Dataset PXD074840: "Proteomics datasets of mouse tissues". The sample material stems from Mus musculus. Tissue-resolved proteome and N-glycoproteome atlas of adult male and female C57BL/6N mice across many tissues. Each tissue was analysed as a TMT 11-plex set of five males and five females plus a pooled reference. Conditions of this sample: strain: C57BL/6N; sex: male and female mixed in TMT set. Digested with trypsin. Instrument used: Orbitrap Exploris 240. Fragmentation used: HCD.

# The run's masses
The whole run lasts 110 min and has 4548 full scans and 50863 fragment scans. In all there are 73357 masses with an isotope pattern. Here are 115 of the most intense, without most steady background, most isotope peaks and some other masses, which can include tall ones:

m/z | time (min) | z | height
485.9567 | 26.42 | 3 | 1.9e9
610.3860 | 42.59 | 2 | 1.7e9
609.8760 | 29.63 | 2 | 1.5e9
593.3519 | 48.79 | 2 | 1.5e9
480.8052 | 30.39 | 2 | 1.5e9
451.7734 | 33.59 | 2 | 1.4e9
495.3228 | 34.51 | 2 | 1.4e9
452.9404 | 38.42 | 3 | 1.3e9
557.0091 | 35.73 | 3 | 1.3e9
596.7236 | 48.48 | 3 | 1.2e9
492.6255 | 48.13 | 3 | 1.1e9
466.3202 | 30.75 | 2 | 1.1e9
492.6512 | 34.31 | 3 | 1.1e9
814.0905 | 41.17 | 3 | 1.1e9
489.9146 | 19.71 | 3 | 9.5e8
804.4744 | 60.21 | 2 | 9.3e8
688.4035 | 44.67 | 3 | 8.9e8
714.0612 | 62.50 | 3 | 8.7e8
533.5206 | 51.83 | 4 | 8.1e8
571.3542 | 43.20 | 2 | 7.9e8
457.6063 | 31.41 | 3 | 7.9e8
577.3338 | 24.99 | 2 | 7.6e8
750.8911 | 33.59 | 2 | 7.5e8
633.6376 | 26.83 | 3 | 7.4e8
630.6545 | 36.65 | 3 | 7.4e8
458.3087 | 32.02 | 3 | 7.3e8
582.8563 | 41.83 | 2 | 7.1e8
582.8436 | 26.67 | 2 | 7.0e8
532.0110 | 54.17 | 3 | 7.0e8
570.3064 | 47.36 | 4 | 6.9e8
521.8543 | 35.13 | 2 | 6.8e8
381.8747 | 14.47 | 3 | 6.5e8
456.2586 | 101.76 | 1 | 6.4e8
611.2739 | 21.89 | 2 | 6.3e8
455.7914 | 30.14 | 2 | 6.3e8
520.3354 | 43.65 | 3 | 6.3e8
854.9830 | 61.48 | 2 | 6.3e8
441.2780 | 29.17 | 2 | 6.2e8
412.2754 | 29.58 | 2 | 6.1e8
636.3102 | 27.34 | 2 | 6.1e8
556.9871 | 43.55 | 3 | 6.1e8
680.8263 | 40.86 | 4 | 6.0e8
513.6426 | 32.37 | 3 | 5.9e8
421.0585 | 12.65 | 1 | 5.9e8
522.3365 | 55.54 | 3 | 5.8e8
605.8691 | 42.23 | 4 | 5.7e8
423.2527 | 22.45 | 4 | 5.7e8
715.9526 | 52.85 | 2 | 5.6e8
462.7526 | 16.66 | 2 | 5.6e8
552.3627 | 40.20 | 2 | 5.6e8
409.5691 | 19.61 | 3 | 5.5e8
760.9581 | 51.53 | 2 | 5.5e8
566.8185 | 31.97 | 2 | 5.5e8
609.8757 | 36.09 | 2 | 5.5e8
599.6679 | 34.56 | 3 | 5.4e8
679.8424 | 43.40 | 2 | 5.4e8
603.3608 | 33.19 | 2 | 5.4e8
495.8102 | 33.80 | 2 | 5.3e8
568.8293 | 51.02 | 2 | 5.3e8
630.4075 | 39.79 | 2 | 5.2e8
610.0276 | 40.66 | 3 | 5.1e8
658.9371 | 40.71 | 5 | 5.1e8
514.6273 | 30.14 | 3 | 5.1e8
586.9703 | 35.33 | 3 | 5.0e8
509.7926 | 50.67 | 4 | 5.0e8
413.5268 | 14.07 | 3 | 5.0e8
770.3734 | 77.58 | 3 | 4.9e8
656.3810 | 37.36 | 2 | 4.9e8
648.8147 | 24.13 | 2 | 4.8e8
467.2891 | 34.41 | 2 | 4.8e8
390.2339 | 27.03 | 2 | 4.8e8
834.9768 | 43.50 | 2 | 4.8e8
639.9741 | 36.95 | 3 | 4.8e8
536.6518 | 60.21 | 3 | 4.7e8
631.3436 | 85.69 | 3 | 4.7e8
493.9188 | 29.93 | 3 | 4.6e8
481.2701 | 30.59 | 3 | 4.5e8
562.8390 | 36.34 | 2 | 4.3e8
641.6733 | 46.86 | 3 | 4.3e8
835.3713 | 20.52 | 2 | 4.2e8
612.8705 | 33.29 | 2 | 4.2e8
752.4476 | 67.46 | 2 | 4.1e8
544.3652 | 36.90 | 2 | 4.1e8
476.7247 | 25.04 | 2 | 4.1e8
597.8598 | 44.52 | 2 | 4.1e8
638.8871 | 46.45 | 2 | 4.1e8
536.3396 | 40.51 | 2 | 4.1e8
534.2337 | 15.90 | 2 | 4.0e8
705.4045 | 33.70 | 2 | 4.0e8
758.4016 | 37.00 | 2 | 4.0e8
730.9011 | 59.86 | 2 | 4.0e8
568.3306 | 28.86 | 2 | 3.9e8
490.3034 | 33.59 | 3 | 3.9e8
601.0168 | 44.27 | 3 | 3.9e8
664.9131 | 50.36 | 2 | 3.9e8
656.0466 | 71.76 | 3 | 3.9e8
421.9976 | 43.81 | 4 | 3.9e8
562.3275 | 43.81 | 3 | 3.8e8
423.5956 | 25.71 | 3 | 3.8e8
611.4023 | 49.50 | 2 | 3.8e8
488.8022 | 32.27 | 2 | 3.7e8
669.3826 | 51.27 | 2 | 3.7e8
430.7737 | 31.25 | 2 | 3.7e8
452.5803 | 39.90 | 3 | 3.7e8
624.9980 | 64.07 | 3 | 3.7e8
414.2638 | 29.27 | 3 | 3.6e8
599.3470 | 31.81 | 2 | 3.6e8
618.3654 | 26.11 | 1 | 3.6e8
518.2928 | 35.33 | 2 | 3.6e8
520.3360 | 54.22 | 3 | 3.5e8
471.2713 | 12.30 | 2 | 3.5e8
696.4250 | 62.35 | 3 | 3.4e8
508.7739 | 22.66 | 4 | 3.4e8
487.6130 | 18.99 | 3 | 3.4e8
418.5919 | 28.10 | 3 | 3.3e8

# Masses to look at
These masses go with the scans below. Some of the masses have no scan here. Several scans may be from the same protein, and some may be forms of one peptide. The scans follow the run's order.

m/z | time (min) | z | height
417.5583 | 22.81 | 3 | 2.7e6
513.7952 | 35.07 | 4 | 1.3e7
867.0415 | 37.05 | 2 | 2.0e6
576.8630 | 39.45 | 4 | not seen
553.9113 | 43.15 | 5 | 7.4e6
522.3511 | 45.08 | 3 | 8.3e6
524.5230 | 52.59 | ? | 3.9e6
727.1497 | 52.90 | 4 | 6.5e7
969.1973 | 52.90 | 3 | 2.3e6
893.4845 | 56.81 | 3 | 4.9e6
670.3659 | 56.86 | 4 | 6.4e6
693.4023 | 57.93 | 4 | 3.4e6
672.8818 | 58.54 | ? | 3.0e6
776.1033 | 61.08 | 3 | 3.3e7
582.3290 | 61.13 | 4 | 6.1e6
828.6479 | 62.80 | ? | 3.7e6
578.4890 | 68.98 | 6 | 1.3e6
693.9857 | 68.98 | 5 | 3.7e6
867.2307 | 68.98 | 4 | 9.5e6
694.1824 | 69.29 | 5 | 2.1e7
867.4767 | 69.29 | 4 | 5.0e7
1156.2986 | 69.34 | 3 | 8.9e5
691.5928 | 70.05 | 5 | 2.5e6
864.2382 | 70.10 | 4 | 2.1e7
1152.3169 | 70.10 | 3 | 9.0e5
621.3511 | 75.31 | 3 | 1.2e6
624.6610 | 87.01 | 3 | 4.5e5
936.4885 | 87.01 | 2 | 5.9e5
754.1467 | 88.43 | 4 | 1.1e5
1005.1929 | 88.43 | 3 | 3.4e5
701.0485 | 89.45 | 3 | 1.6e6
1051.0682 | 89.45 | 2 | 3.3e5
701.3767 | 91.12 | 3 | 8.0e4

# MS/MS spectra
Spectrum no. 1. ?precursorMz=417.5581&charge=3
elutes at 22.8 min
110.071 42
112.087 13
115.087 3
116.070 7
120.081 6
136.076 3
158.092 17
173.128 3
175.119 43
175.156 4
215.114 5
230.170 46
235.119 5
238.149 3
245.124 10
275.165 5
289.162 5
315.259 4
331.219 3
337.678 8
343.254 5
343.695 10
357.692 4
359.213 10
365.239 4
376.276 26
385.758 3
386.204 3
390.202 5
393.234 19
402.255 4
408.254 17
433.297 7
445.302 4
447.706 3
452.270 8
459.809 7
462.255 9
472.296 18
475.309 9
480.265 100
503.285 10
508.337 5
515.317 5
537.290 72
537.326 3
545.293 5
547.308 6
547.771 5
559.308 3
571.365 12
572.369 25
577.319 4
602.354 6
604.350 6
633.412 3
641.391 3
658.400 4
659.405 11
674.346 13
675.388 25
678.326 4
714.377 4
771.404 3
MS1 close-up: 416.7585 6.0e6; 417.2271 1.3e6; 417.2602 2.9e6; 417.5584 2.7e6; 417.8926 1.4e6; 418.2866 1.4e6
Peaks accounted for: 112.087 -> immonium R-NH3 | 136.076 -> immonium Y | 158.092 -> y1-NH3 | 175.119 -> y1 | 230.170 -> whole tag | 337.678 -> y5++ | 365.239 -> a1 | 386.204 -> y6++ | 393.234 -> b1 | 452.270 -> a2 | 462.255 -> b2-H2O | 480.265 -> b2 | 559.308 -> b3-H2O | 577.319 -> b3 | 674.346 -> y5 | 771.404 -> y6
Best hit: [TMT6plex]-YSPEEIQR, 0.90

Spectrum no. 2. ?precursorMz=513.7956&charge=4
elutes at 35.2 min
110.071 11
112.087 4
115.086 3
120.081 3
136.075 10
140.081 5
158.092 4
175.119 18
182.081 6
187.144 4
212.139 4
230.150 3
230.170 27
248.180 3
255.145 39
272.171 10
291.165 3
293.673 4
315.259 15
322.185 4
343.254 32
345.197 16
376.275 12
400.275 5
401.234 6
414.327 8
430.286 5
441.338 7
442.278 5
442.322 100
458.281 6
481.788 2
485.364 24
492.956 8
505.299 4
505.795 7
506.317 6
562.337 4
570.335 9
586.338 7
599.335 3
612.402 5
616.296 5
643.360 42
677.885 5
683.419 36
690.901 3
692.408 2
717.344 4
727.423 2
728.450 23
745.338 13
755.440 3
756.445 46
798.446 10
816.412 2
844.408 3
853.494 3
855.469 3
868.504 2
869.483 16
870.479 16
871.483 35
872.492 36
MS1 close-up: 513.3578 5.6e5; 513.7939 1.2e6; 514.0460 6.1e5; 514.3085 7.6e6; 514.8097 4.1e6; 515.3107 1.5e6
Peaks accounted for: 110.071 -> immonium H | 112.087 -> immonium R-NH3 | 158.092 -> y1-NH3 | 175.119 -> y1 | 230.170 -> whole tag | 401.234 -> b2 | 506.317 -> y7++ | 599.335 -> b4 | 677.885 -> y10++ | 727.423 -> y11++
Best hit: [TMT6plex]-GNPTVEVDLHTAK[TMT6plex]GR, 0.90
Further peaks fit a co-eluting peptide: [TMT6plex]-DIQGLPR (2+, m/z 514.31): 272.171 -> y2 | 442.278 -> y4 | 458.281 -> b2 | 570.335 -> y5 | 586.338 -> b3 | 643.360 -> b4 | 683.419 -> y6 | 756.445 -> b5 | 853.494 -> b6

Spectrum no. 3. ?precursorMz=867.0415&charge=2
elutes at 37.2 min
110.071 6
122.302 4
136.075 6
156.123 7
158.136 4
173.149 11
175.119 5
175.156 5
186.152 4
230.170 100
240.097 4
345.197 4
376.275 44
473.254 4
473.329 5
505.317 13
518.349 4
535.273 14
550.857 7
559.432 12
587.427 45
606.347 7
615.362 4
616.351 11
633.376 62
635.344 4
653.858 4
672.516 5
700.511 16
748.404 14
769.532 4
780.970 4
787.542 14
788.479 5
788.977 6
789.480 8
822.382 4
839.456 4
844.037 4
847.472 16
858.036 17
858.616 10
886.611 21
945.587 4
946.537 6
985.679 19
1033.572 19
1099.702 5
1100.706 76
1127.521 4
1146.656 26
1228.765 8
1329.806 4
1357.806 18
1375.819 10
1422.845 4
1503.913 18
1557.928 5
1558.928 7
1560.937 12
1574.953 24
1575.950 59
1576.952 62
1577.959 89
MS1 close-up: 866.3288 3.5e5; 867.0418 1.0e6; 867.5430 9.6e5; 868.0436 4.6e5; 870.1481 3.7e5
Peaks accounted for: 230.170 -> whole tag | 376.275 -> y1 | 505.317 -> y2 | 550.857 -> b6++ | 559.432 -> a1 | 587.427 -> b1 | 615.362 -> y3-H2O | 616.351 -> y3-NH3 | 633.376 -> y3 | 672.516 -> a2 | 700.511 -> b2 | 748.404 -> y4 | 769.532 -> b3-H2O | 787.542 -> b3 | 847.472 -> y5 | 858.036 -> parent-H2O++ | 858.616 -> a4 | 886.611 -> b4 | 946.537 -> y6 | 985.679 -> b5 | 1033.572 -> y7 | 1100.706 -> b6 | 1146.656 -> y8 | 1228.765 -> b7 | 1329.806 -> a8 | 1357.806 -> b8
Best hit: [TMT6plex]-K[TMT6plex]LSVVDQEK[TMT6plex], 0.99

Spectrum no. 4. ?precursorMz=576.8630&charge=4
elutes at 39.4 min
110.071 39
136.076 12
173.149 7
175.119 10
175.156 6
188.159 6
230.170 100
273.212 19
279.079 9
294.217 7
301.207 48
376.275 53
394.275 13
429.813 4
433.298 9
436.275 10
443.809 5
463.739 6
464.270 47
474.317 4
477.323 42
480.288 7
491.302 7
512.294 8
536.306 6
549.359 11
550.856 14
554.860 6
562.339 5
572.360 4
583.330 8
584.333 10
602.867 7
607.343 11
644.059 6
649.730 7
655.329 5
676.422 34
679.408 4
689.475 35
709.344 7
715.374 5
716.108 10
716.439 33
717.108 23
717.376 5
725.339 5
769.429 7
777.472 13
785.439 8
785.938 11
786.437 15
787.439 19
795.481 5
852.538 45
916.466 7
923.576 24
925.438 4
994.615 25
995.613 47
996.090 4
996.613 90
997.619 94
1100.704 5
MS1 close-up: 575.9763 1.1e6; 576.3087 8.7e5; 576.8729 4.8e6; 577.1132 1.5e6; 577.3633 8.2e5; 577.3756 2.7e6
Against scan 3, this peptide measures about 571.35 Da heavier. Recurring here: scan 3's b6, b6++ and y1.
Peaks accounted for: 230.170 -> whole tag | 294.217 -> b1++ | 376.275 -> y1 | 394.275 -> b3++ | 443.809 -> b4++ | 474.317 -> y4++ | 491.302 -> y2 | 550.856 -> b6++ | 572.360 -> b9+++ | 602.867 -> y6++ | 679.408 -> b8++ | 1100.704 -> b6
Best hit: [TMT6plex]-K[TMT6plex]LSVVDQEK[TMT6plex]VDK[TMT6plex], 0.90

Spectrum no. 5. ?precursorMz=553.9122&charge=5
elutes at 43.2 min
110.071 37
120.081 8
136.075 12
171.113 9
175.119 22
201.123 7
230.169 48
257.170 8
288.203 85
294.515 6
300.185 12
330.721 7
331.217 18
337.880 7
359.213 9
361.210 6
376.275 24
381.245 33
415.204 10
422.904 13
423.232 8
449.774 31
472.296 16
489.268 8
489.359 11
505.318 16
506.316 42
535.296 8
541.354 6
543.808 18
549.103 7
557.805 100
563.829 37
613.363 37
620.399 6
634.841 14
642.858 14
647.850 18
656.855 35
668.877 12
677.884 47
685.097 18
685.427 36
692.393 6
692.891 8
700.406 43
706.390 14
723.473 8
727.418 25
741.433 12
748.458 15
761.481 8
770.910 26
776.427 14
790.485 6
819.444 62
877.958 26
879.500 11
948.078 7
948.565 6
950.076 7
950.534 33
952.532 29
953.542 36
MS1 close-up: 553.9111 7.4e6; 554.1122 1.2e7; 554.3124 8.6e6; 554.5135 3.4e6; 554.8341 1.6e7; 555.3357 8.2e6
Compared with scan 2, the neutral mass is about 713.37 Da heavier. The peaks in common include scan 2's y1, y7++, y10++ and y11++.
Peaks accounted for: 110.071 -> immonium H | 175.119 -> y1 | 201.123 -> TV internal | 230.169 -> whole tag | 300.185 -> y6+++ | 330.721 -> y4++ | 331.217 -> a1 | 337.880 -> y7+++ | 359.213 -> b1 | 381.245 -> y5++ | 415.204 -> SRGN internal | 423.232 -> LHTA internal | 449.774 -> y6++ | 472.296 -> b2 | 506.316 -> y7++ | 557.805 -> b8++ | 563.829 -> y8++ | 613.363 -> y9++ | 647.850 -> b10-H2O++ | 656.855 -> b10++ | 668.877 -> y10-H2O++ | 677.884 -> y10++ | 700.406 -> b4 | 706.390 -> b11++ | 727.418 -> y11++ | 761.481 -> y5 | 770.910 -> b12++ | 877.958 -> b14++
Best hit: [TMT6plex]-EILDSRGNPTVEVDLHTAK[TMT6plex]GR, 0.99

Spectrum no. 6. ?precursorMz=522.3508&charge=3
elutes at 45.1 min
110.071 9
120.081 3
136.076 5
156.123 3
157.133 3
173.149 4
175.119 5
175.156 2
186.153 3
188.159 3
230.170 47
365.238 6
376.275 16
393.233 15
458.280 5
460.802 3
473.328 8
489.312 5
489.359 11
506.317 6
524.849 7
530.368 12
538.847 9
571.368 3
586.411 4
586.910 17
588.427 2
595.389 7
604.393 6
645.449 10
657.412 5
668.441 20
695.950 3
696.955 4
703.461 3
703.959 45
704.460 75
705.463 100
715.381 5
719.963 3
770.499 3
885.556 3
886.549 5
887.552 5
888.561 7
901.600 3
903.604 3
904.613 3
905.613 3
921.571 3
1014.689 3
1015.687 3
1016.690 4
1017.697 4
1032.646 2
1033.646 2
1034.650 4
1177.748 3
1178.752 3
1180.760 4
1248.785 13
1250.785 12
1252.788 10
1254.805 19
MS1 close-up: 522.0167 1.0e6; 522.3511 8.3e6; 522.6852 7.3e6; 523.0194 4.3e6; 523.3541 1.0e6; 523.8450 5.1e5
Peaks accounted for: 136.076 -> immonium Y | 230.170 -> whole tag | 365.238 -> a1 | 376.275 -> y1 | 393.233 -> b1 | 460.802 -> b4++ | 489.312 -> b5++ | 489.359 -> y2 | 506.317 -> b2 | 530.368 -> y6++ | 538.847 -> b6++ | 586.910 -> y7++ | 588.427 -> y3 | 595.389 -> b7++ | 645.449 -> y4
Best hit: [TMT6plex]-YLGK[TMT6plex]GVLK[TMT6plex], 0.99

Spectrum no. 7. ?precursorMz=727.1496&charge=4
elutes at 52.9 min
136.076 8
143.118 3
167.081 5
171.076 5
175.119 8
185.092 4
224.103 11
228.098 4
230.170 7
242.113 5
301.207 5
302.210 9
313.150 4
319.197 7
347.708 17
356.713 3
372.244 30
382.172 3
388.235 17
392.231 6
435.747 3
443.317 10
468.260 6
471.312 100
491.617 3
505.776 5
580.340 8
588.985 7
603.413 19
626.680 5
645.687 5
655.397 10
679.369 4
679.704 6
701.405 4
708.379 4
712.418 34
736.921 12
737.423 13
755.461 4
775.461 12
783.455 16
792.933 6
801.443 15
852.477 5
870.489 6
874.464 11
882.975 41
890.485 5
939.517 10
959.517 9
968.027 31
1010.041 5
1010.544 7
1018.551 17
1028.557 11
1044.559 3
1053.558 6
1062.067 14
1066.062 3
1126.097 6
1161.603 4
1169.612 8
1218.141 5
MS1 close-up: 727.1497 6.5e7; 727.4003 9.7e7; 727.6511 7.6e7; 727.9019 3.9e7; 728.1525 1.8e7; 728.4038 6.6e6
Peaks accounted for: 136.076 -> immonium Y | 167.081 -> PS-H2O internal | 175.119 -> y1 | 185.092 -> PS internal | 224.103 -> PSG-H2O internal | 230.170 -> whole tag | 242.113 -> PSG internal | 301.207 -> b1 | 302.210 -> y3++ | 313.150 -> PSGA internal | 372.244 -> b2 | 388.235 -> y5++ | 443.317 -> a3 | 471.312 -> b3 | 491.617 -> y11+++ | 580.340 -> y8++ | 588.985 -> y13+++ | 603.413 -> y3 | 626.680 -> y14+++ | 645.687 -> y15+++ | 655.397 -> b5 | 679.369 -> y16+++ | 679.704 -> y16+++ isotope | 701.405 -> y10++ | 708.379 -> y17+++ | 712.418 -> b6 | 736.921 -> y11++ | 737.423 -> y11++ isotope | 755.461 -> a7 | 775.461 -> y5 | 783.455 -> b7 | 792.933 -> y12-NH3++ | 801.443 -> y12++ | 852.477 -> b8-H2O | 870.489 -> b8 | 874.464 -> y13-NH3++ | 882.975 -> y13++ | 890.485 -> y6 | 939.517 -> y14++ | 959.517 -> y15-NH3++ | 968.027 -> y15++ | 1010.041 -> y16-NH3++ | 1010.544 -> b10-H2O | 1018.551 -> y16++ | 1028.557 -> b10 | 1053.558 -> y17-NH3++ | 1062.067 -> y17++ | 1066.062 -> b19++ | 1126.097 -> y19++ | 1169.612 -> y20++ | 1218.141 -> y21++
Best hit: [TMT6plex]-AAVPSGASTGIYEALELRDGDK[TMT6plex]AR, 0.99

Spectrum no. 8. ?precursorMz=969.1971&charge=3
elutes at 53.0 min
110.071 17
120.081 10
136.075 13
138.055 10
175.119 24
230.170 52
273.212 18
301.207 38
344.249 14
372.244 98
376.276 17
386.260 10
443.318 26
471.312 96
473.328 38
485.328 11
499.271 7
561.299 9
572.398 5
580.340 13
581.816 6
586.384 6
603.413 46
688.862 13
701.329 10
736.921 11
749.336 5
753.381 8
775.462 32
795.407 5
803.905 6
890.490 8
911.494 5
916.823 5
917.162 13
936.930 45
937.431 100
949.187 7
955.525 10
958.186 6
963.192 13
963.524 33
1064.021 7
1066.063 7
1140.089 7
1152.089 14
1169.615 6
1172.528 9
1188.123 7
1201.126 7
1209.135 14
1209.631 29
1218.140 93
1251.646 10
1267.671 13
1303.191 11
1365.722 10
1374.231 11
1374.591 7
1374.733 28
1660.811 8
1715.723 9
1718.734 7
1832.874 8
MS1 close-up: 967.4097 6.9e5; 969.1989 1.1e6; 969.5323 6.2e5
Same neutral mass as scan 7, at another charge and at about the same time. Shared peaks include scan 7's y1, y3, y5, y6, y8++, y11++, y20++ and y21++.
Peaks accounted for: 136.075 -> immonium Y | 175.119 -> y1 | 230.170 -> whole tag | 273.212 -> a1 | 301.207 -> b1 | 344.249 -> a2 | 372.244 -> b2 | 443.318 -> a3 | 471.312 -> b3 | 580.340 -> y8++ | 586.384 -> y3-NH3 | 603.413 -> y3 | 736.921 -> y11++ | 775.462 -> y5 | 890.490 -> y6 | 963.192 -> parent-H2O+++ | 963.524 -> parent-NH3+++ | 1066.063 -> b19++ | 1152.089 -> b21++ | 1169.615 -> y20++ | 1209.135 -> y21-H2O++ | 1209.631 -> y21-NH3++ | 1218.140 -> y21++ | 1267.671 -> y22++ | 1303.191 -> y23++
Best hit: [TMT6plex]-AAVPSGASTGIYEALELRDGDK[TMT6plex]AR, 0.90

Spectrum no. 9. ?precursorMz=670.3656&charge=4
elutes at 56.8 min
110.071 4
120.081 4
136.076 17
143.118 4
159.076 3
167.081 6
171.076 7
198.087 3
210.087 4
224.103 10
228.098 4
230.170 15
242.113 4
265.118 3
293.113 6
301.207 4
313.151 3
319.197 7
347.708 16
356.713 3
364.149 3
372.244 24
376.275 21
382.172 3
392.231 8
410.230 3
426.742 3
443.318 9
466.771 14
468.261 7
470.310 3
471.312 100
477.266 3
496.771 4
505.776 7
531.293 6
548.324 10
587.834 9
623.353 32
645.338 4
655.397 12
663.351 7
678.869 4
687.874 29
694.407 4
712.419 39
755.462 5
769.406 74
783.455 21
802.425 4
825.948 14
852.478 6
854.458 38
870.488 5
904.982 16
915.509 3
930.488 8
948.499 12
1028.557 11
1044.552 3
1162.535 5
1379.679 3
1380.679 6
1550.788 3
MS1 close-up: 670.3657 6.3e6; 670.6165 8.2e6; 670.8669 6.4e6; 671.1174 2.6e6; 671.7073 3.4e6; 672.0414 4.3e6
Relative to scan 7, the neutral mass is about 227.14 Da lighter. The peaks in common include that scan's b1, b2, b3, b5, b6, b7, b8 and b10. Shifted by that mass, divided by the ion's charge: that scan's y3 to 376.275 (y1 here), y5 to 548.324 (y3 here), y6 to 663.351 (y4 here), y8++ to 466.771 (y6++ here), y10++ to 587.834 (y8++ here).
Peaks accounted for: 136.076 -> immonium Y | 159.076 -> AS internal | 224.103 -> PSG-H2O internal | 230.170 -> whole tag | 242.113 -> PSG internal | 265.118 -> YE-CO internal | 293.113 -> YE internal | 301.207 -> b1 | 313.151 -> PSGA internal | 364.149 -> YEA internal | 372.244 -> b2 | 376.275 -> y1 | 410.230 -> y5++ | 443.318 -> a3 | 466.771 -> y6++ | 471.312 -> b3 | 531.293 -> y7++ | 548.324 -> y3 | 587.834 -> y8++ | 623.353 -> y9++ | 645.338 -> y4-H2O | 655.397 -> b5 | 663.351 -> y4 | 678.869 -> y10-H2O++ | 687.874 -> y10++ | 694.407 -> b6-H2O | 712.419 -> b6 | 755.462 -> a7 | 769.406 -> y11++ | 783.455 -> b7 | 802.425 -> y5-NH3 | 825.948 -> y12++ | 852.478 -> b8-H2O | 854.458 -> y13++ | 870.488 -> b8 | 904.982 -> y14++ | 915.509 -> y6-NH3 | 948.499 -> y15++ | 1028.557 -> b10 | 1044.552 -> y7-NH3
Best hit: [TMT6plex]-AAVPSGASTGIYEALELRDGDK[TMT6plex], 0.99

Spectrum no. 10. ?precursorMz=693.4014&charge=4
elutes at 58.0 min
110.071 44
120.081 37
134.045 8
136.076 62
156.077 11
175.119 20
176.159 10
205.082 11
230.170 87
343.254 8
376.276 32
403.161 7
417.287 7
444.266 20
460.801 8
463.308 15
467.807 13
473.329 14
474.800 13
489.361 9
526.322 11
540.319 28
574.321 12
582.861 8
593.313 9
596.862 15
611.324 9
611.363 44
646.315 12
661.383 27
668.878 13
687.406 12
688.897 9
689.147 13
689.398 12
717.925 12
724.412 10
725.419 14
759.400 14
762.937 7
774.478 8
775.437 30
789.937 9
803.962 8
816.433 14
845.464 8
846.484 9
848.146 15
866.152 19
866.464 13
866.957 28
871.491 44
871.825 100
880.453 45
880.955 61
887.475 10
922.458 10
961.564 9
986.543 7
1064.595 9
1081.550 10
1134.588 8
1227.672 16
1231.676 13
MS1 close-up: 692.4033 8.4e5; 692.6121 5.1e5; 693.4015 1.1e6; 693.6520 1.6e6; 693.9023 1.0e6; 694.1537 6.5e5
Peaks accounted for: 120.081 -> immonium F | 230.170 -> whole tag | 376.276 -> y1 | 444.266 -> b2 | 463.308 -> y2 | 467.807 -> y4++ | 474.800 -> b4++ | 540.319 -> b5++ | 596.862 -> b6++ | 611.363 -> y7++ | 661.383 -> b7++ | 668.878 -> y8++ | 688.897 -> parent-H2O++++ | 689.147 -> parent-NH3++++ | 689.398 -> parent-NH3++++ isotope | 717.925 -> b8++ | 725.419 -> y9++ | 775.437 -> b9++ | 789.937 -> y10++ | 845.464 -> b11-H2O++ | 846.484 -> y11++
Best hit: [TMT6plex]-VDK[TMT6plex]FMIELDGTENK[TMT6plex]SK[TMT6plex], 0.99

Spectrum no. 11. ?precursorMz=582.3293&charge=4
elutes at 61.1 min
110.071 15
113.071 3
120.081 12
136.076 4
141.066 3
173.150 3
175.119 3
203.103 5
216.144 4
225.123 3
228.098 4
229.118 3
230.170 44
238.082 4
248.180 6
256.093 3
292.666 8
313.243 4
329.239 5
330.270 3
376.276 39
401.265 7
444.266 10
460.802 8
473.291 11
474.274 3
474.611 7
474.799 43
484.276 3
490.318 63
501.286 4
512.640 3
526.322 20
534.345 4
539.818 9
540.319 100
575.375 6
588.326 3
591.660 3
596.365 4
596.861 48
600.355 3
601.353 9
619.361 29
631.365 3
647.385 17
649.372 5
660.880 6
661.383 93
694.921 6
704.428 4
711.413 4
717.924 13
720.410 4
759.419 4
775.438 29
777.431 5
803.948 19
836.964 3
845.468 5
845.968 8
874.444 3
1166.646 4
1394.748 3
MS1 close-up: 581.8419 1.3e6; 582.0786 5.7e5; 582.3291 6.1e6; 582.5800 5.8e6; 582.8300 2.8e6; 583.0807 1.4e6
Against scan 10, the neutral mass is about 444.29 Da lighter. The peaks in common include scan 10's b2, b4++, b5++, b6++, b7++, b8++, b9++ and y1.
Peaks accounted for: 120.081 -> immonium F | 229.118 -> LD internal | 230.170 -> whole tag | 329.239 -> b1 | 376.276 -> y1 | 401.265 -> b3++ | 444.266 -> b2 | 473.291 -> y2-NH3 | 474.799 -> b4++ | 490.318 -> y2 | 540.319 -> b5++ | 596.861 -> b6++ | 601.353 -> y3-H2O | 619.361 -> y3 | 661.383 -> b7++ | 717.924 -> b8++ | 720.410 -> y4 | 759.419 -> y5-H2O | 775.438 -> b9++ | 777.431 -> y5 | 803.948 -> b10++ | 845.468 -> b11-H2O++ | 845.968 -> b11-H2O++ isotope | 874.444 -> y6-H2O
Best hit: [TMT6plex]-VDK[TMT6plex]FMIELDGTENK[TMT6plex], 0.99

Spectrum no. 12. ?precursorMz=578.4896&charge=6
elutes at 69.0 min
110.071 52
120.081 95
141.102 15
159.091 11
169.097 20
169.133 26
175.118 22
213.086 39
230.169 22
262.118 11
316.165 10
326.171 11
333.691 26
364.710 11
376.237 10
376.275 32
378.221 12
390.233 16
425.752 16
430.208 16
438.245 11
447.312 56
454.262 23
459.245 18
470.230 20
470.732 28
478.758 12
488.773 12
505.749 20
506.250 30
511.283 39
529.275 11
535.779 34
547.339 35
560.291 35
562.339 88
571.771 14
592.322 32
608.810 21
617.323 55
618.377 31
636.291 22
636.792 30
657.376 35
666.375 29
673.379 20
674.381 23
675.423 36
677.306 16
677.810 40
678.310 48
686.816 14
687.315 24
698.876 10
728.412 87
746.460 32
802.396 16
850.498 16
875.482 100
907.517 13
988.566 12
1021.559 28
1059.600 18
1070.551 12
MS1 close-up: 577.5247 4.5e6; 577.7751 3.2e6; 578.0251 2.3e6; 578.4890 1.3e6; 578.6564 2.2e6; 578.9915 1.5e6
Peaks accounted for: 110.071 -> immonium H | 120.081 -> immonium F | 230.169 -> whole tag | 316.165 -> PAF internal | 326.171 -> PDL internal | 333.691 -> b4++ | 376.275 -> y1 | 378.221 -> y5++ | 390.233 -> b5++ | 425.752 -> b6++ | 430.208 -> PAFN internal | 454.262 -> b7++ | 478.758 -> y8++ | 511.283 -> b8++ | 529.275 -> PAFNV internal | 535.779 -> y9++ | 547.339 -> y3 | 592.322 -> y10++ | 608.810 -> b10-NH3++ | 617.323 -> b10++ | 618.377 -> y4 | 666.375 -> b4 | 674.381 -> y18+++ | 698.876 -> y12++ | 850.498 -> b6 | 907.517 -> b7 | 1021.559 -> b8 | 1070.551 -> y9
Best hit: [TMT6plex]-HIADLAGNPDLVLPVPAFNVINGGSHAGNK[TMT6plex], 0.99
Further peaks fit a co-eluting peptide: [TMT6plex]-PSQMEHAMETMMLTFHR (4+, m/z 577.27): 175.118 -> y1 | 459.245 -> y3 | 560.291 -> y4 | 673.379 -> y5 | 802.396 -> b5

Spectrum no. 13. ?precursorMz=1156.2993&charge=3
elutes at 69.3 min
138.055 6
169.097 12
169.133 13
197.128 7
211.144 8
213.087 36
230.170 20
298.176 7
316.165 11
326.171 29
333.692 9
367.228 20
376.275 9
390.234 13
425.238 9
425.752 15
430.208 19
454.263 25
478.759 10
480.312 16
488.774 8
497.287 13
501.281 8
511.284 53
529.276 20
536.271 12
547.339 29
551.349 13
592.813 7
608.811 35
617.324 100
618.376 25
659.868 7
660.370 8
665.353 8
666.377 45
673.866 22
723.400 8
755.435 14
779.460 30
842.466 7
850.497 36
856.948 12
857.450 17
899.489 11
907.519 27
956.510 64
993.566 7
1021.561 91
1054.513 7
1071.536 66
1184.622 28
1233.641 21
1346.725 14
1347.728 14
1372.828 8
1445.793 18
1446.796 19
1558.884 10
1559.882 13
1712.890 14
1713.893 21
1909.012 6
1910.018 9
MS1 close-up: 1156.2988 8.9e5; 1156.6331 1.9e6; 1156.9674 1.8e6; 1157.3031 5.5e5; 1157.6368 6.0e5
Against scan 12, this peptide measures about 0.98 Da heavier. The peaks in common include that scan's b7++, b8, b8++, b10++, y1, y3, y4 and y8++. Shifted by that mass, divided by the ion's charge: that scan's y9 to 1071.536, y9++ to 536.271, y10++ to 592.813.
Peaks accounted for: 169.097 -> PA internal | 169.133 -> PV-CO internal | 197.128 -> PV internal | 211.144 -> LP internal | 213.087 -> PD internal | 230.170 -> whole tag | 316.165 -> PAF internal | 326.171 -> PDL internal | 333.692 -> b4++ | 367.228 -> b1 | 376.275 -> y1 | 390.234 -> b5++ | 425.238 -> PDLV internal | 425.752 -> b6++ | 430.208 -> PAFN internal | 454.263 -> b7++ | 478.759 -> y8++ | 480.312 -> b2 | 511.284 -> b8++ | 529.276 -> PAFNV internal | 536.271 -> y9++ | 547.339 -> y3 | 551.349 -> b3 | 592.813 -> y10++ | 608.811 -> b10-NH3++ | 617.324 -> b10++ | 618.376 -> y4 | 665.353 -> b11-NH3++ | 666.377 -> b4 | 673.866 -> b11++ | 723.400 -> b12++ | 755.435 -> y5 | 779.460 -> b5 | 842.466 -> y6 | 850.497 -> b6 | 856.948 -> y15++ | 857.450 -> y15++ isotope | 899.489 -> y7 | 907.519 -> b7 | 956.510 -> y8 | 993.566 -> a8 | 1021.561 -> b8 | 1054.513 -> y9-NH3 | 1071.536 -> y9 | 1184.622 -> y10 | 1233.641 -> b10 | 1346.725 -> b11 | 1347.728 -> b25-H2O++ | 1445.793 -> b12 | 1446.796 -> b12 isotope | 1558.884 -> b13 | 1559.882 -> b13 isotope | 1712.890 -> y15 | 1713.893 -> y15 isotope | 1909.012 -> y17 | 1910.018 -> y17 isotope
Best hit: [TMT6plex]-HIADLAGNPDLVLPVPAFNVIN[Deamidated]GGSHAGNK[TMT6plex], 0.99

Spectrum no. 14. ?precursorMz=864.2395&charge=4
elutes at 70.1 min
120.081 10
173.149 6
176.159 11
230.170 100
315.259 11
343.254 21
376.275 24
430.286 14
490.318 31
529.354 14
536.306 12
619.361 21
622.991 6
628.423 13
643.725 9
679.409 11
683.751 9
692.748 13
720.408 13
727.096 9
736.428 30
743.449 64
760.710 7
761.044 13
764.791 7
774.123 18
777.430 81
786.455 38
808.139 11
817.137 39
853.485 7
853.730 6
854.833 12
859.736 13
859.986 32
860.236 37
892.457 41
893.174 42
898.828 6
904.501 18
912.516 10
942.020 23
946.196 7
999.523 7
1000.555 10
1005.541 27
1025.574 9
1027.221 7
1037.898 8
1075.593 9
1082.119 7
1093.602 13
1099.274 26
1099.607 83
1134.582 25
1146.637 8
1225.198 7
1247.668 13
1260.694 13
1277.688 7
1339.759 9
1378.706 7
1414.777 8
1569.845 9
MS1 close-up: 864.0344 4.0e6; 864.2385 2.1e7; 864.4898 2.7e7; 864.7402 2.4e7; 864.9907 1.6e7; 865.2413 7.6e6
Relative to scan 11, the neutral mass is about 1127.64 Da heavier. Recurring here: that scan's y1, y2, y3, y4 and y5. Moved by the same mass, divided by the ion's charge: scan 11's b7++ to 1225.198 (b15++ here).
Peaks accounted for: 120.081 -> immonium F | 230.170 -> whole tag | 315.259 -> a1 | 343.254 -> b1 | 376.275 -> y1 | 430.286 -> b2 | 490.318 -> y2 | 529.354 -> b3 | 619.361 -> y3 | 628.423 -> b4 | 643.725 -> b11+++ | 679.409 -> b8++ | 692.748 -> b12+++ | 720.408 -> y4 | 736.428 -> b13+++ | 743.449 -> b5 | 774.123 -> b14+++ | 777.430 -> y5 | 786.455 -> b10++ | 817.137 -> b15+++ | 854.833 -> b16+++ | 859.736 -> parent-H2O++++ | 859.986 -> parent-NH3++++ | 860.236 -> parent-NH3++++ isotope | 892.457 -> y6 | 893.174 -> b17+++ | 904.501 -> y17+++ | 942.020 -> y12++ | 1000.555 -> b7 | 1005.541 -> y7 | 1037.898 -> y21+++ | 1134.582 -> y8 | 1225.198 -> b15++ | 1247.668 -> y9 | 1378.706 -> y10
Best hit: [TMT6plex]-LSVVDQEK[TMT6plex]VDK[TMT6plex]FMIELDGTENK[TMT6plex], 0.99

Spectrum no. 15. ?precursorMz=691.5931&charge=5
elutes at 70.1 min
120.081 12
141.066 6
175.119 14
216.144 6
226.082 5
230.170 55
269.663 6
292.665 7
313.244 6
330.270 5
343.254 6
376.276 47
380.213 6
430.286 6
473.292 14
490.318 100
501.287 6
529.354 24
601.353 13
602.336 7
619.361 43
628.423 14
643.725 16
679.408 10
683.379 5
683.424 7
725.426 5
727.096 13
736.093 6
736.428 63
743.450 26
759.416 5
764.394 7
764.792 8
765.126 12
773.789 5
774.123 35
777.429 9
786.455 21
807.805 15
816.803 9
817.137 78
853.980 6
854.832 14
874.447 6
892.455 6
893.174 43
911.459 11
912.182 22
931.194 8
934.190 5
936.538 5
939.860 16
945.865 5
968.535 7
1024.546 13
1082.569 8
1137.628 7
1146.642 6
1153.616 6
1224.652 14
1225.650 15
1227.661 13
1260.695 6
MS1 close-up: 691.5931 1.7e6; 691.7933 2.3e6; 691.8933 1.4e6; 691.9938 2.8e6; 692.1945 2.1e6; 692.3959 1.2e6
The same neutral mass as scan 14, at another charge and at about the same time. Shared peaks include that scan's b15+++, b16+++, b17+++, y1, y2, y3, y5 and y6.
Peaks accounted for: 120.081 -> immonium F | 230.170 -> whole tag | 343.254 -> b1 | 376.276 -> y1 | 380.213 -> y5-H2O++ | 430.286 -> b2 | 473.292 -> y2-NH3 | 490.318 -> y2 | 529.354 -> b3 | 601.353 -> y3-H2O | 602.336 -> y3-NH3 | 619.361 -> y3 | 628.423 -> b4 | 643.725 -> b11+++ | 679.408 -> b8++ | 736.428 -> b13+++ | 743.450 -> b5 | 759.416 -> y5-H2O | 774.123 -> b14+++ | 777.429 -> y5 | 786.455 -> b10++ | 817.137 -> b15+++ | 854.832 -> b16+++ | 874.447 -> y6-H2O | 892.455 -> y6 | 893.174 -> b17+++ | 912.182 -> b18+++ | 945.865 -> b19+++
Best hit: [TMT6plex]-LSVVDQEK[TMT6plex]VDK[TMT6plex]FMIELDGTENK[TMT6plex], 0.99
Further peaks fit a co-eluting peptide: [TMT6plex]-ANWYFLLAR (2+, m/z 691.89): 175.119 -> y1 | 764.394 -> b4 | 911.459 -> b5 | 968.535 -> y7 | 1024.546 -> b6 | 1137.628 -> b7

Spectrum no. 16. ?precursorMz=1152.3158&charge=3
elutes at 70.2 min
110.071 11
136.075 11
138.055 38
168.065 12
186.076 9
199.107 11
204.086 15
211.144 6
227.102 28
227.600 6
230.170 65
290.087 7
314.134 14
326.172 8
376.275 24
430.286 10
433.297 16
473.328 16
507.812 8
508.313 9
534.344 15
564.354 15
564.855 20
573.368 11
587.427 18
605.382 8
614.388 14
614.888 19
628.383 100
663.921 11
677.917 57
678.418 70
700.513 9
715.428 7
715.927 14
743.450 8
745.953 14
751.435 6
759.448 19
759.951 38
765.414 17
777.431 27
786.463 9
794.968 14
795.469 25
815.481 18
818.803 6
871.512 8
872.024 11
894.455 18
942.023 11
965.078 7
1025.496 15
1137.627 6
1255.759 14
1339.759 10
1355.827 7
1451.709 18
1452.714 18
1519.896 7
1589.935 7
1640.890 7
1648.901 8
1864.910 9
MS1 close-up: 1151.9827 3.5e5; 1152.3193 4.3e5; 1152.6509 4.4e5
Peaks accounted for: 230.170 -> whole tag | 376.275 -> y1 | 430.286 -> b2 | 743.450 -> b5 | 777.431 -> y5 | 786.463 -> b10++ | 871.512 -> b6 | 942.023 -> y12++ | 965.078 -> b11++
Best hit: [TMT6plex]-LSVVDQEK[TMT6plex]VDK[TMT6plex]FMIELDGTENK[TMT6plex] as its M+1 isotope, 0.85

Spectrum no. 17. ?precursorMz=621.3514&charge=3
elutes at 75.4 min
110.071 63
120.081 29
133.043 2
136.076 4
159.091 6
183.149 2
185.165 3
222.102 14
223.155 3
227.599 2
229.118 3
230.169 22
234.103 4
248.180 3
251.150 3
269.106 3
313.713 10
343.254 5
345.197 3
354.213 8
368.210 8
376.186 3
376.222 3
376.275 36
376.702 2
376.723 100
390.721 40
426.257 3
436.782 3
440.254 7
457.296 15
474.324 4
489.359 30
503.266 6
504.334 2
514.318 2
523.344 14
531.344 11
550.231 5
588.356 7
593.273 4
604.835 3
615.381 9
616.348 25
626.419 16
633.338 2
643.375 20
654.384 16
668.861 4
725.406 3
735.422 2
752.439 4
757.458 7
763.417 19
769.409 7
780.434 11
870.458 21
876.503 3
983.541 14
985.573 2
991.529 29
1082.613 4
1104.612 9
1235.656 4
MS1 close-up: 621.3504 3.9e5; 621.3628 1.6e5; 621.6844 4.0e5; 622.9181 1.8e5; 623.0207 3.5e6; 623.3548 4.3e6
Peaks accounted for: 110.071 -> immonium H | 120.081 -> immonium F | 159.091 -> immonium W | 230.169 -> whole tag | 343.254 -> b1 | 376.275 -> y1 | 390.721 -> b4++ | 440.254 -> b5++ | 457.296 -> b2 | 523.344 -> y2 | 604.835 -> b8++ | 615.381 -> a3 | 643.375 -> b3 | 654.384 -> y3 | 752.439 -> a4 | 769.409 -> y4 | 780.434 -> b4 | 870.458 -> y5 | 983.541 -> y6 | 1082.613 -> y7
Best hit: [TMT6plex]-LNWHVITDMFK[TMT6plex], 0.99

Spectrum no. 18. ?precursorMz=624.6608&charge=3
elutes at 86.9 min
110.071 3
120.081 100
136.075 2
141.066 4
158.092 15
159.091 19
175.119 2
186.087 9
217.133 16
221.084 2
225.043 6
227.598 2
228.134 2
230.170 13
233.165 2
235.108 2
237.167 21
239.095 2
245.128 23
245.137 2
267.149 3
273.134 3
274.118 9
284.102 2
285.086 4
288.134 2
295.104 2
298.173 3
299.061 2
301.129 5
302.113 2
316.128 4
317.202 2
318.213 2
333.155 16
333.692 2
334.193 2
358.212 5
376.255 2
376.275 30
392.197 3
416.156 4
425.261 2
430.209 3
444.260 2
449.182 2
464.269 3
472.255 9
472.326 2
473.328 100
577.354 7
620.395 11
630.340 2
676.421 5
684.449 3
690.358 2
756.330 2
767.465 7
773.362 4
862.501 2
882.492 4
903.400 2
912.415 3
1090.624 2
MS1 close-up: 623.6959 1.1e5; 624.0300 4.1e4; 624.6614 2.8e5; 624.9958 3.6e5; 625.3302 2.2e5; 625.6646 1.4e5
Peaks accounted for: 120.081 -> immonium F | 158.092 -> a2 | 159.091 -> immonium W | 186.087 -> b2 | 217.133 -> FP-CO internal | 228.134 -> IN internal | 230.170 -> whole tag | 237.167 -> y2++ | 245.128 -> FP internal | 273.134 -> NW-CO internal | 274.118 -> WD-CO internal | 301.129 -> NW internal | 302.113 -> WD internal | 316.128 -> b3-NH3 | 333.155 -> b3 | 358.212 -> PFI internal | 376.275 -> y1 | 392.197 -> FPF internal | 416.156 -> NWD internal | 430.209 -> b4 | 449.182 -> WDF internal | 472.255 -> PFIN internal | 473.328 -> y2 | 620.395 -> y3 | 690.358 -> b6 | 767.465 -> y4 | 773.362 -> PFINWD internal | 882.492 -> y5
Best hit: NAFPFINWDFFPK[TMT6plex], 0.99

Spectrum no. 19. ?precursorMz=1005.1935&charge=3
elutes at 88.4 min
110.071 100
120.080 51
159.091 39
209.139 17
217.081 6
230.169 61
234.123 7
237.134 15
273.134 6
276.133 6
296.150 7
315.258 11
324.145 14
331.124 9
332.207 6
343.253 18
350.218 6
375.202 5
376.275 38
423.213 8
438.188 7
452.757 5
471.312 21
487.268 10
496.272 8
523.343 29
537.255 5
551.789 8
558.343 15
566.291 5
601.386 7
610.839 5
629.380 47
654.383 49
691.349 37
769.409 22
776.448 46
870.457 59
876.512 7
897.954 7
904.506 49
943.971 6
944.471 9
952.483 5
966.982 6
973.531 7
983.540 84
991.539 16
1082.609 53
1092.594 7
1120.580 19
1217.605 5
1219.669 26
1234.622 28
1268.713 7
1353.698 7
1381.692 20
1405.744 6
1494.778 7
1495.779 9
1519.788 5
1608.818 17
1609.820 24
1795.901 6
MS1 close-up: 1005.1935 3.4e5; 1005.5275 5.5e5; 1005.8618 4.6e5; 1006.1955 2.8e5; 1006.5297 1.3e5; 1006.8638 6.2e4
Relative to scan 17, the neutral mass is about 1151.53 Da heavier. Recurring here: that scan's b1, y1, y2, y3, y4, y5, y6 and y7. Shifted by that mass: scan 17's b2 to 1608.818 (b12 here).
Peaks accounted for: 110.071 -> immonium H | 120.080 -> immonium F | 159.091 -> immonium W | 209.139 -> HV-CO internal | 217.081 -> SE internal | 230.169 -> whole tag | 237.134 -> HV internal | 276.133 -> FQ internal | 296.150 -> WH-CO internal | 315.258 -> a1 | 324.145 -> WH internal | 331.124 -> SEN internal | 343.253 -> b1 | 350.218 -> HVI internal | 375.202 -> NFL internal | 376.275 -> y1 | 423.213 -> WHV internal | 438.188 -> NWH internal | 471.312 -> b2 | 523.343 -> y2 | 537.255 -> NWHV internal | 558.343 -> b3 | 601.386 -> a4 | 629.380 -> b4 | 654.383 -> y3 | 769.409 -> y4 | 776.448 -> b5 | 870.457 -> y5 | 876.512 -> a6 | 904.506 -> b6 | 973.531 -> b7-H2O | 983.540 -> y6 | 991.539 -> b7 | 1082.609 -> y7 | 1120.580 -> b8 | 1217.605 -> b9-NH3 | 1219.669 -> y8 | 1234.622 -> b9 | 1353.698 -> a10 | 1381.692 -> b10 | 1405.744 -> y9 | 1494.778 -> b11 | 1495.779 -> b11 isotope | 1519.788 -> y10 | 1608.818 -> b12 | 1609.820 -> b12 isotope
Best hit: [TMT6plex]-LQSAFQSENFLNWHVITDMFK[TMT6plex], 0.99

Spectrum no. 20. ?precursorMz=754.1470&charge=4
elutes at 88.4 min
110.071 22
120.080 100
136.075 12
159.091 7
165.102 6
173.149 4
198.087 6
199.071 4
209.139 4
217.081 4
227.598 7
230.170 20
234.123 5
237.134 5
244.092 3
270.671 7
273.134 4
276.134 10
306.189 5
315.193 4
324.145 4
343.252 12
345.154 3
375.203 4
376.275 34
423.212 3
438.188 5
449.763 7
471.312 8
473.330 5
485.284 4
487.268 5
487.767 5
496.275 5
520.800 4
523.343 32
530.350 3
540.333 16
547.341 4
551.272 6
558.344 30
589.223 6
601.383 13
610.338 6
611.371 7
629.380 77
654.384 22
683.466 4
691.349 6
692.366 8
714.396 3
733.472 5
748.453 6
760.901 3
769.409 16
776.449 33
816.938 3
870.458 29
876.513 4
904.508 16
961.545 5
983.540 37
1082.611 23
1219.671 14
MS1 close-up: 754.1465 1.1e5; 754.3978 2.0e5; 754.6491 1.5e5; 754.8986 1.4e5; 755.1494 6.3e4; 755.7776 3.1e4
Same neutral mass as scan 19, in a different charge state and at about the same time. The peaks in common include that scan's y1, y2, y3, y4, y5, y6, y7 and y8.
Peaks accounted for: 110.071 -> immonium H | 120.080 -> immonium F | 159.091 -> immonium W | 199.071 -> SE-H2O internal | 209.139 -> HV-CO internal | 217.081 -> SE internal | 230.170 -> whole tag | 237.134 -> HV internal | 244.092 -> EN internal | 276.134 -> FQ internal | 324.145 -> WH internal | 343.252 -> b1 | 375.203 -> NFL internal | 376.275 -> y1 | 423.212 -> WHV internal | 438.188 -> NWH internal | 471.312 -> b2 | 523.343 -> y2 | 530.350 -> a3 | 540.333 -> b3-H2O | 551.272 -> LNWH internal | 558.344 -> b3 | 601.383 -> a4 | 610.338 -> y8++ | 611.371 -> b4-H2O | 629.380 -> b4 | 654.384 -> y3 | 748.453 -> a5 | 769.409 -> y4 | 776.449 -> b5 | 816.938 -> y11++ | 870.458 -> y5 | 876.513 -> a6 | 904.508 -> b6 | 983.540 -> y6 | 1082.611 -> y7 | 1219.671 -> y8
Best hit: [TMT6plex]-LQSAFQSENFLNWHVITDMFK[TMT6plex], 0.99

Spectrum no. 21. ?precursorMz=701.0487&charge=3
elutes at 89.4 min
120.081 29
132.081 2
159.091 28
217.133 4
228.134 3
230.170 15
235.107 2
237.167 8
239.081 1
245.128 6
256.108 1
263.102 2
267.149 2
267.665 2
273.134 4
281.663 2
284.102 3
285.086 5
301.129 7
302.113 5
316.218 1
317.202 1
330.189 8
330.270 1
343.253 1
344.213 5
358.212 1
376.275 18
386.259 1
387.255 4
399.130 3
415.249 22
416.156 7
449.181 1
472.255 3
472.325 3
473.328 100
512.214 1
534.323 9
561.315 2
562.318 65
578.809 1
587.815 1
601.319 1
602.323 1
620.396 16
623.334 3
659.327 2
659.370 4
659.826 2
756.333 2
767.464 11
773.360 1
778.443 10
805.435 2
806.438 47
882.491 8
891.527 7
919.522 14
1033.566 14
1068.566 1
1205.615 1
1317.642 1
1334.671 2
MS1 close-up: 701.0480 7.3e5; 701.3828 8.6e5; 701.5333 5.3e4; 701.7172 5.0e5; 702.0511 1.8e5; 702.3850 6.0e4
Relative to scan 18, this peptide measures about 229.16 Da heavier. The peaks in common include scan 18's y1, y2, y2++, y3, y4 and y5. Shifted by that mass: that scan's b2 to 415.249, b3 to 562.318, b4 to 659.370, b6 to 919.522.
Peaks accounted for: 120.081 -> immonium F | 159.091 -> immonium W | 217.133 -> FP-CO internal | 228.134 -> IN internal | 230.170 -> whole tag | 235.107 -> DF-CO internal | 237.167 -> y2++ | 245.128 -> FP internal | 263.102 -> DF internal | 273.134 -> NW-CO internal | 301.129 -> NW internal | 302.113 -> WD internal | 316.218 -> a1 | 344.213 -> b1 | 358.212 -> PFI internal | 376.275 -> y1 | 387.255 -> a2 | 415.249 -> b2 | 416.156 -> NWD internal | 449.181 -> WDF internal | 472.255 -> PFIN internal | 473.328 -> y2 | 534.323 -> a3 | 562.318 -> b3 | 620.396 -> y3 | 659.370 -> b4 | 767.464 -> y4 | 773.360 -> PFINWD internal | 778.443 -> a5 | 806.438 -> b5 | 882.491 -> y5 | 891.527 -> a6 | 919.522 -> b6 | 1033.566 -> b7 | 1068.566 -> y6 | 1317.642 -> b9-NH3 | 1334.671 -> b9
Best hit: [TMT6plex]-NAFPFINWDFFPK[TMT6plex], 0.99

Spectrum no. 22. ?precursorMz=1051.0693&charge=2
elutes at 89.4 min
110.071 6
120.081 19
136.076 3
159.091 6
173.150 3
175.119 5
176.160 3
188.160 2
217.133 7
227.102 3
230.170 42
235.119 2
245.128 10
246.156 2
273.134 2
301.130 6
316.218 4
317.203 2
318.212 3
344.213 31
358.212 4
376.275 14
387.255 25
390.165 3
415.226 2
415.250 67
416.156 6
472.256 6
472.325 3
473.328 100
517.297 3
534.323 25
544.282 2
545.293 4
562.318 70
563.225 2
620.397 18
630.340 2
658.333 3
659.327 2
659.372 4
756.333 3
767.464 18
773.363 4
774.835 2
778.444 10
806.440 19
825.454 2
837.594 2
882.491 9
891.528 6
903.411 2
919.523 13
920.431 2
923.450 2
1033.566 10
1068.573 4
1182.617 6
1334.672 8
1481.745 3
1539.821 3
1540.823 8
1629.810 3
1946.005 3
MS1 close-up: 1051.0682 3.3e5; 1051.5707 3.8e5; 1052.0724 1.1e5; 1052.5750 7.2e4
Same neutral mass as scan 21, in a different charge state and at about the same time. The peaks in common include scan 21's b7, b9, y1, y2, y3, y4, y5 and y6.
Peaks accounted for: 120.081 -> immonium F | 159.091 -> immonium W | 217.133 -> FP-CO internal | 230.170 -> whole tag | 245.128 -> FP internal | 273.134 -> NW-CO internal | 301.130 -> NW internal | 316.218 -> a1 | 344.213 -> b1 | 358.212 -> PFI internal | 376.275 -> y1 | 387.255 -> a2 | 415.250 -> b2 | 416.156 -> NWD internal | 472.256 -> PFIN internal | 473.328 -> y2 | 534.323 -> a3 | 545.293 -> b3-NH3 | 562.318 -> b3 | 563.225 -> NWDF internal | 620.397 -> y3 | 658.333 -> PFINW internal | 659.372 -> b4 | 767.464 -> y4 | 773.363 -> PFINWD internal | 778.444 -> a5 | 806.440 -> b5 | 882.491 -> y5 | 891.528 -> a6 | 919.523 -> b6 | 1033.566 -> b7 | 1068.573 -> y6 | 1182.617 -> y7 | 1334.672 -> b9 | 1481.745 -> b10 | 1539.821 -> y10
Best hit: [TMT6plex]-NAFPFINWDFFPK[TMT6plex], 0.99

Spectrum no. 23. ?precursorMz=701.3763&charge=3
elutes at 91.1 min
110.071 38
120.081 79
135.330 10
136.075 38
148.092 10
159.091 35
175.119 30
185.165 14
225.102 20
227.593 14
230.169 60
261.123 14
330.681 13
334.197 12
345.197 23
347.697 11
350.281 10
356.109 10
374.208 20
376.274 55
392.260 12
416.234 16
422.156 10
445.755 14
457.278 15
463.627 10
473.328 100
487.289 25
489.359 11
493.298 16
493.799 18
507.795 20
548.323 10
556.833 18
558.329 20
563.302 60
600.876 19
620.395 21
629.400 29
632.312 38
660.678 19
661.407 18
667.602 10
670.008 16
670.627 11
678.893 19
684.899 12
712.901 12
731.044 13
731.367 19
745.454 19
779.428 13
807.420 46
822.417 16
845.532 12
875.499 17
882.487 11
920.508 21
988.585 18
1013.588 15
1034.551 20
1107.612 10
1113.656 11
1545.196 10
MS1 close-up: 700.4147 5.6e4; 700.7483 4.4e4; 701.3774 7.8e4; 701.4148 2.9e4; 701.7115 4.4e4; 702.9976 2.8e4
Compared with scan 21, the neutral mass is about 0.98 Da heavier. Recurring here: that scan's y1, y2, y3 and y5. Moved by the same mass: that scan's b1 to 345.197, b2 to 416.234, b3 to 563.302, b5 to 807.420, b6 to 920.508.
Peaks accounted for: 120.081 -> immonium F | 159.091 -> immonium W | 230.169 -> whole tag | 345.197 -> b1 | 376.274 -> y1 | 416.234 -> b2 | 473.328 -> y2 | 563.302 -> b3 | 620.395 -> y3 | 779.428 -> a5 | 807.420 -> b5 | 882.487 -> y5 | 920.508 -> b6 | 1034.551 -> b7
Best hit: [TMT6plex]-N[Deamidated]AFPFINWDFFPK[TMT6plex], 0.99

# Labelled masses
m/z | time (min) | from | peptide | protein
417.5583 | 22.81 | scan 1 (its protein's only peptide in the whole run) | [TMT6plex]-YSPEEIQR | Etaa1 (rests on one peptide)
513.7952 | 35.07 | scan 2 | [TMT6plex]-GNPTVEVDLHTAK[TMT6plex]GR | Eno3
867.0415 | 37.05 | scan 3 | [TMT6plex]-K[TMT6plex]LSVVDQEK[TMT6plex] | Eno3
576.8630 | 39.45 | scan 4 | [TMT6plex]-K[TMT6plex]LSVVDQEK[TMT6plex]VDK[TMT6plex] | Eno3
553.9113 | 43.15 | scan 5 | [TMT6plex]-EILDSRGNPTVEVDLHTAK[TMT6plex]GR | Eno3
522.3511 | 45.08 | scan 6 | [TMT6plex]-YLGK[TMT6plex]GVLK[TMT6plex] | Eno3 (or a close relative)
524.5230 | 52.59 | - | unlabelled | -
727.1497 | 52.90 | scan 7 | [TMT6plex]-AAVPSGASTGIYEALELRDGDK[TMT6plex]AR | Eno3
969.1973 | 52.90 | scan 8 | [TMT6plex]-AAVPSGASTGIYEALELRDGDK[TMT6plex]AR | Eno3
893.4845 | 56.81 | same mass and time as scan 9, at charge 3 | [TMT6plex]-AAVPSGASTGIYEALELRDGDK[TMT6plex] | Eno3 (or a close relative)
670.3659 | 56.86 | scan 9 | [TMT6plex]-AAVPSGASTGIYEALELRDGDK[TMT6plex] | Eno3 (or a close relative)
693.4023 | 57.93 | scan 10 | [TMT6plex]-VDK[TMT6plex]FMIELDGTENK[TMT6plex]SK[TMT6plex] | Eno3
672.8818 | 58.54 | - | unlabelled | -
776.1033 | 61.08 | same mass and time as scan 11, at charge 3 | [TMT6plex]-VDK[TMT6plex]FMIELDGTENK[TMT6plex] | Eno3
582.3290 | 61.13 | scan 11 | [TMT6plex]-VDK[TMT6plex]FMIELDGTENK[TMT6plex] | Eno3
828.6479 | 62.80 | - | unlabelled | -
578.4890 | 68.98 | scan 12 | [TMT6plex]-HIADLAGNPDLVLPVPAFNVINGGSHAGNK[TMT6plex] | Eno3
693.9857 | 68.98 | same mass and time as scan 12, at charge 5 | [TMT6plex]-HIADLAGNPDLVLPVPAFNVINGGSHAGNK[TMT6plex] | Eno3
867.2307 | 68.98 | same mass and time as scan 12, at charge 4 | [TMT6plex]-HIADLAGNPDLVLPVPAFNVINGGSHAGNK[TMT6plex] | Eno3
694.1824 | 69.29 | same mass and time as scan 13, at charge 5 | [TMT6plex]-HIADLAGNPDLVLPVPAFNVIN[Deamidated]GGSHAGNK[TMT6plex] | Eno3
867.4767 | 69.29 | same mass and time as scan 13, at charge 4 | [TMT6plex]-HIADLAGNPDLVLPVPAFNVIN[Deamidated]GGSHAGNK[TMT6plex] | Eno3
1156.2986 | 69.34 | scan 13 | [TMT6plex]-HIADLAGNPDLVLPVPAFNVIN[Deamidated]GGSHAGNK[TMT6plex] | Eno3
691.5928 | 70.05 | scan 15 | [TMT6plex]-LSVVDQEK[TMT6plex]VDK[TMT6plex]FMIELDGTENK[TMT6plex] | Eno3
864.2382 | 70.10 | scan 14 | [TMT6plex]-LSVVDQEK[TMT6plex]VDK[TMT6plex]FMIELDGTENK[TMT6plex] | Eno3
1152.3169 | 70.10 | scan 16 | [TMT6plex]-LSVVDQEK[TMT6plex]VDK[TMT6plex]FMIELDGTENK[TMT6plex] as its M+1 isotope | Eno3
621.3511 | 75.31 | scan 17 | [TMT6plex]-LNWHVITDMFK[TMT6plex] | Krtdap (or a close relative)
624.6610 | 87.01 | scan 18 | NAFPFINWDFFPK[TMT6plex] | Krtdap (or a close relative)
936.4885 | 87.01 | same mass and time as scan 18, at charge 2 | NAFPFINWDFFPK[TMT6plex] | Krtdap (or a close relative)
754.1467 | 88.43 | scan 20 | [TMT6plex]-LQSAFQSENFLNWHVITDMFK[TMT6plex] | Krtdap (or a close relative)
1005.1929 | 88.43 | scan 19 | [TMT6plex]-LQSAFQSENFLNWHVITDMFK[TMT6plex] | Krtdap (or a close relative)
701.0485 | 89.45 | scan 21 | [TMT6plex]-NAFPFINWDFFPK[TMT6plex] | Krtdap (or a close relative)
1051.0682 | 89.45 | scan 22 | [TMT6plex]-NAFPFINWDFFPK[TMT6plex] | Krtdap (or a close relative)
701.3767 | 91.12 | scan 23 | [TMT6plex]-N[Deamidated]AFPFINWDFFPK[TMT6plex] | Krtdap (or a close relative)

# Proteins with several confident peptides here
- Scans 2, 3, 4, 5, 6, 7, 8, 9, 10, 11, 12, 13, 14, 15 and 16: 11 peptides of Beta-enolase (Eno3, P21550). These scans cover residues 10-30, 33-64, 81-105 and 133-162 of its 434 residues. 2 of the peptides could also come from a close relative.
- Scans 17, 18, 19, 20, 21, 22 and 23: 3 peptides of Keratinocyte differentiation-associated protein (Krtdap, Q3V2T4). These scans cover residues 57-90 of its 102 residues.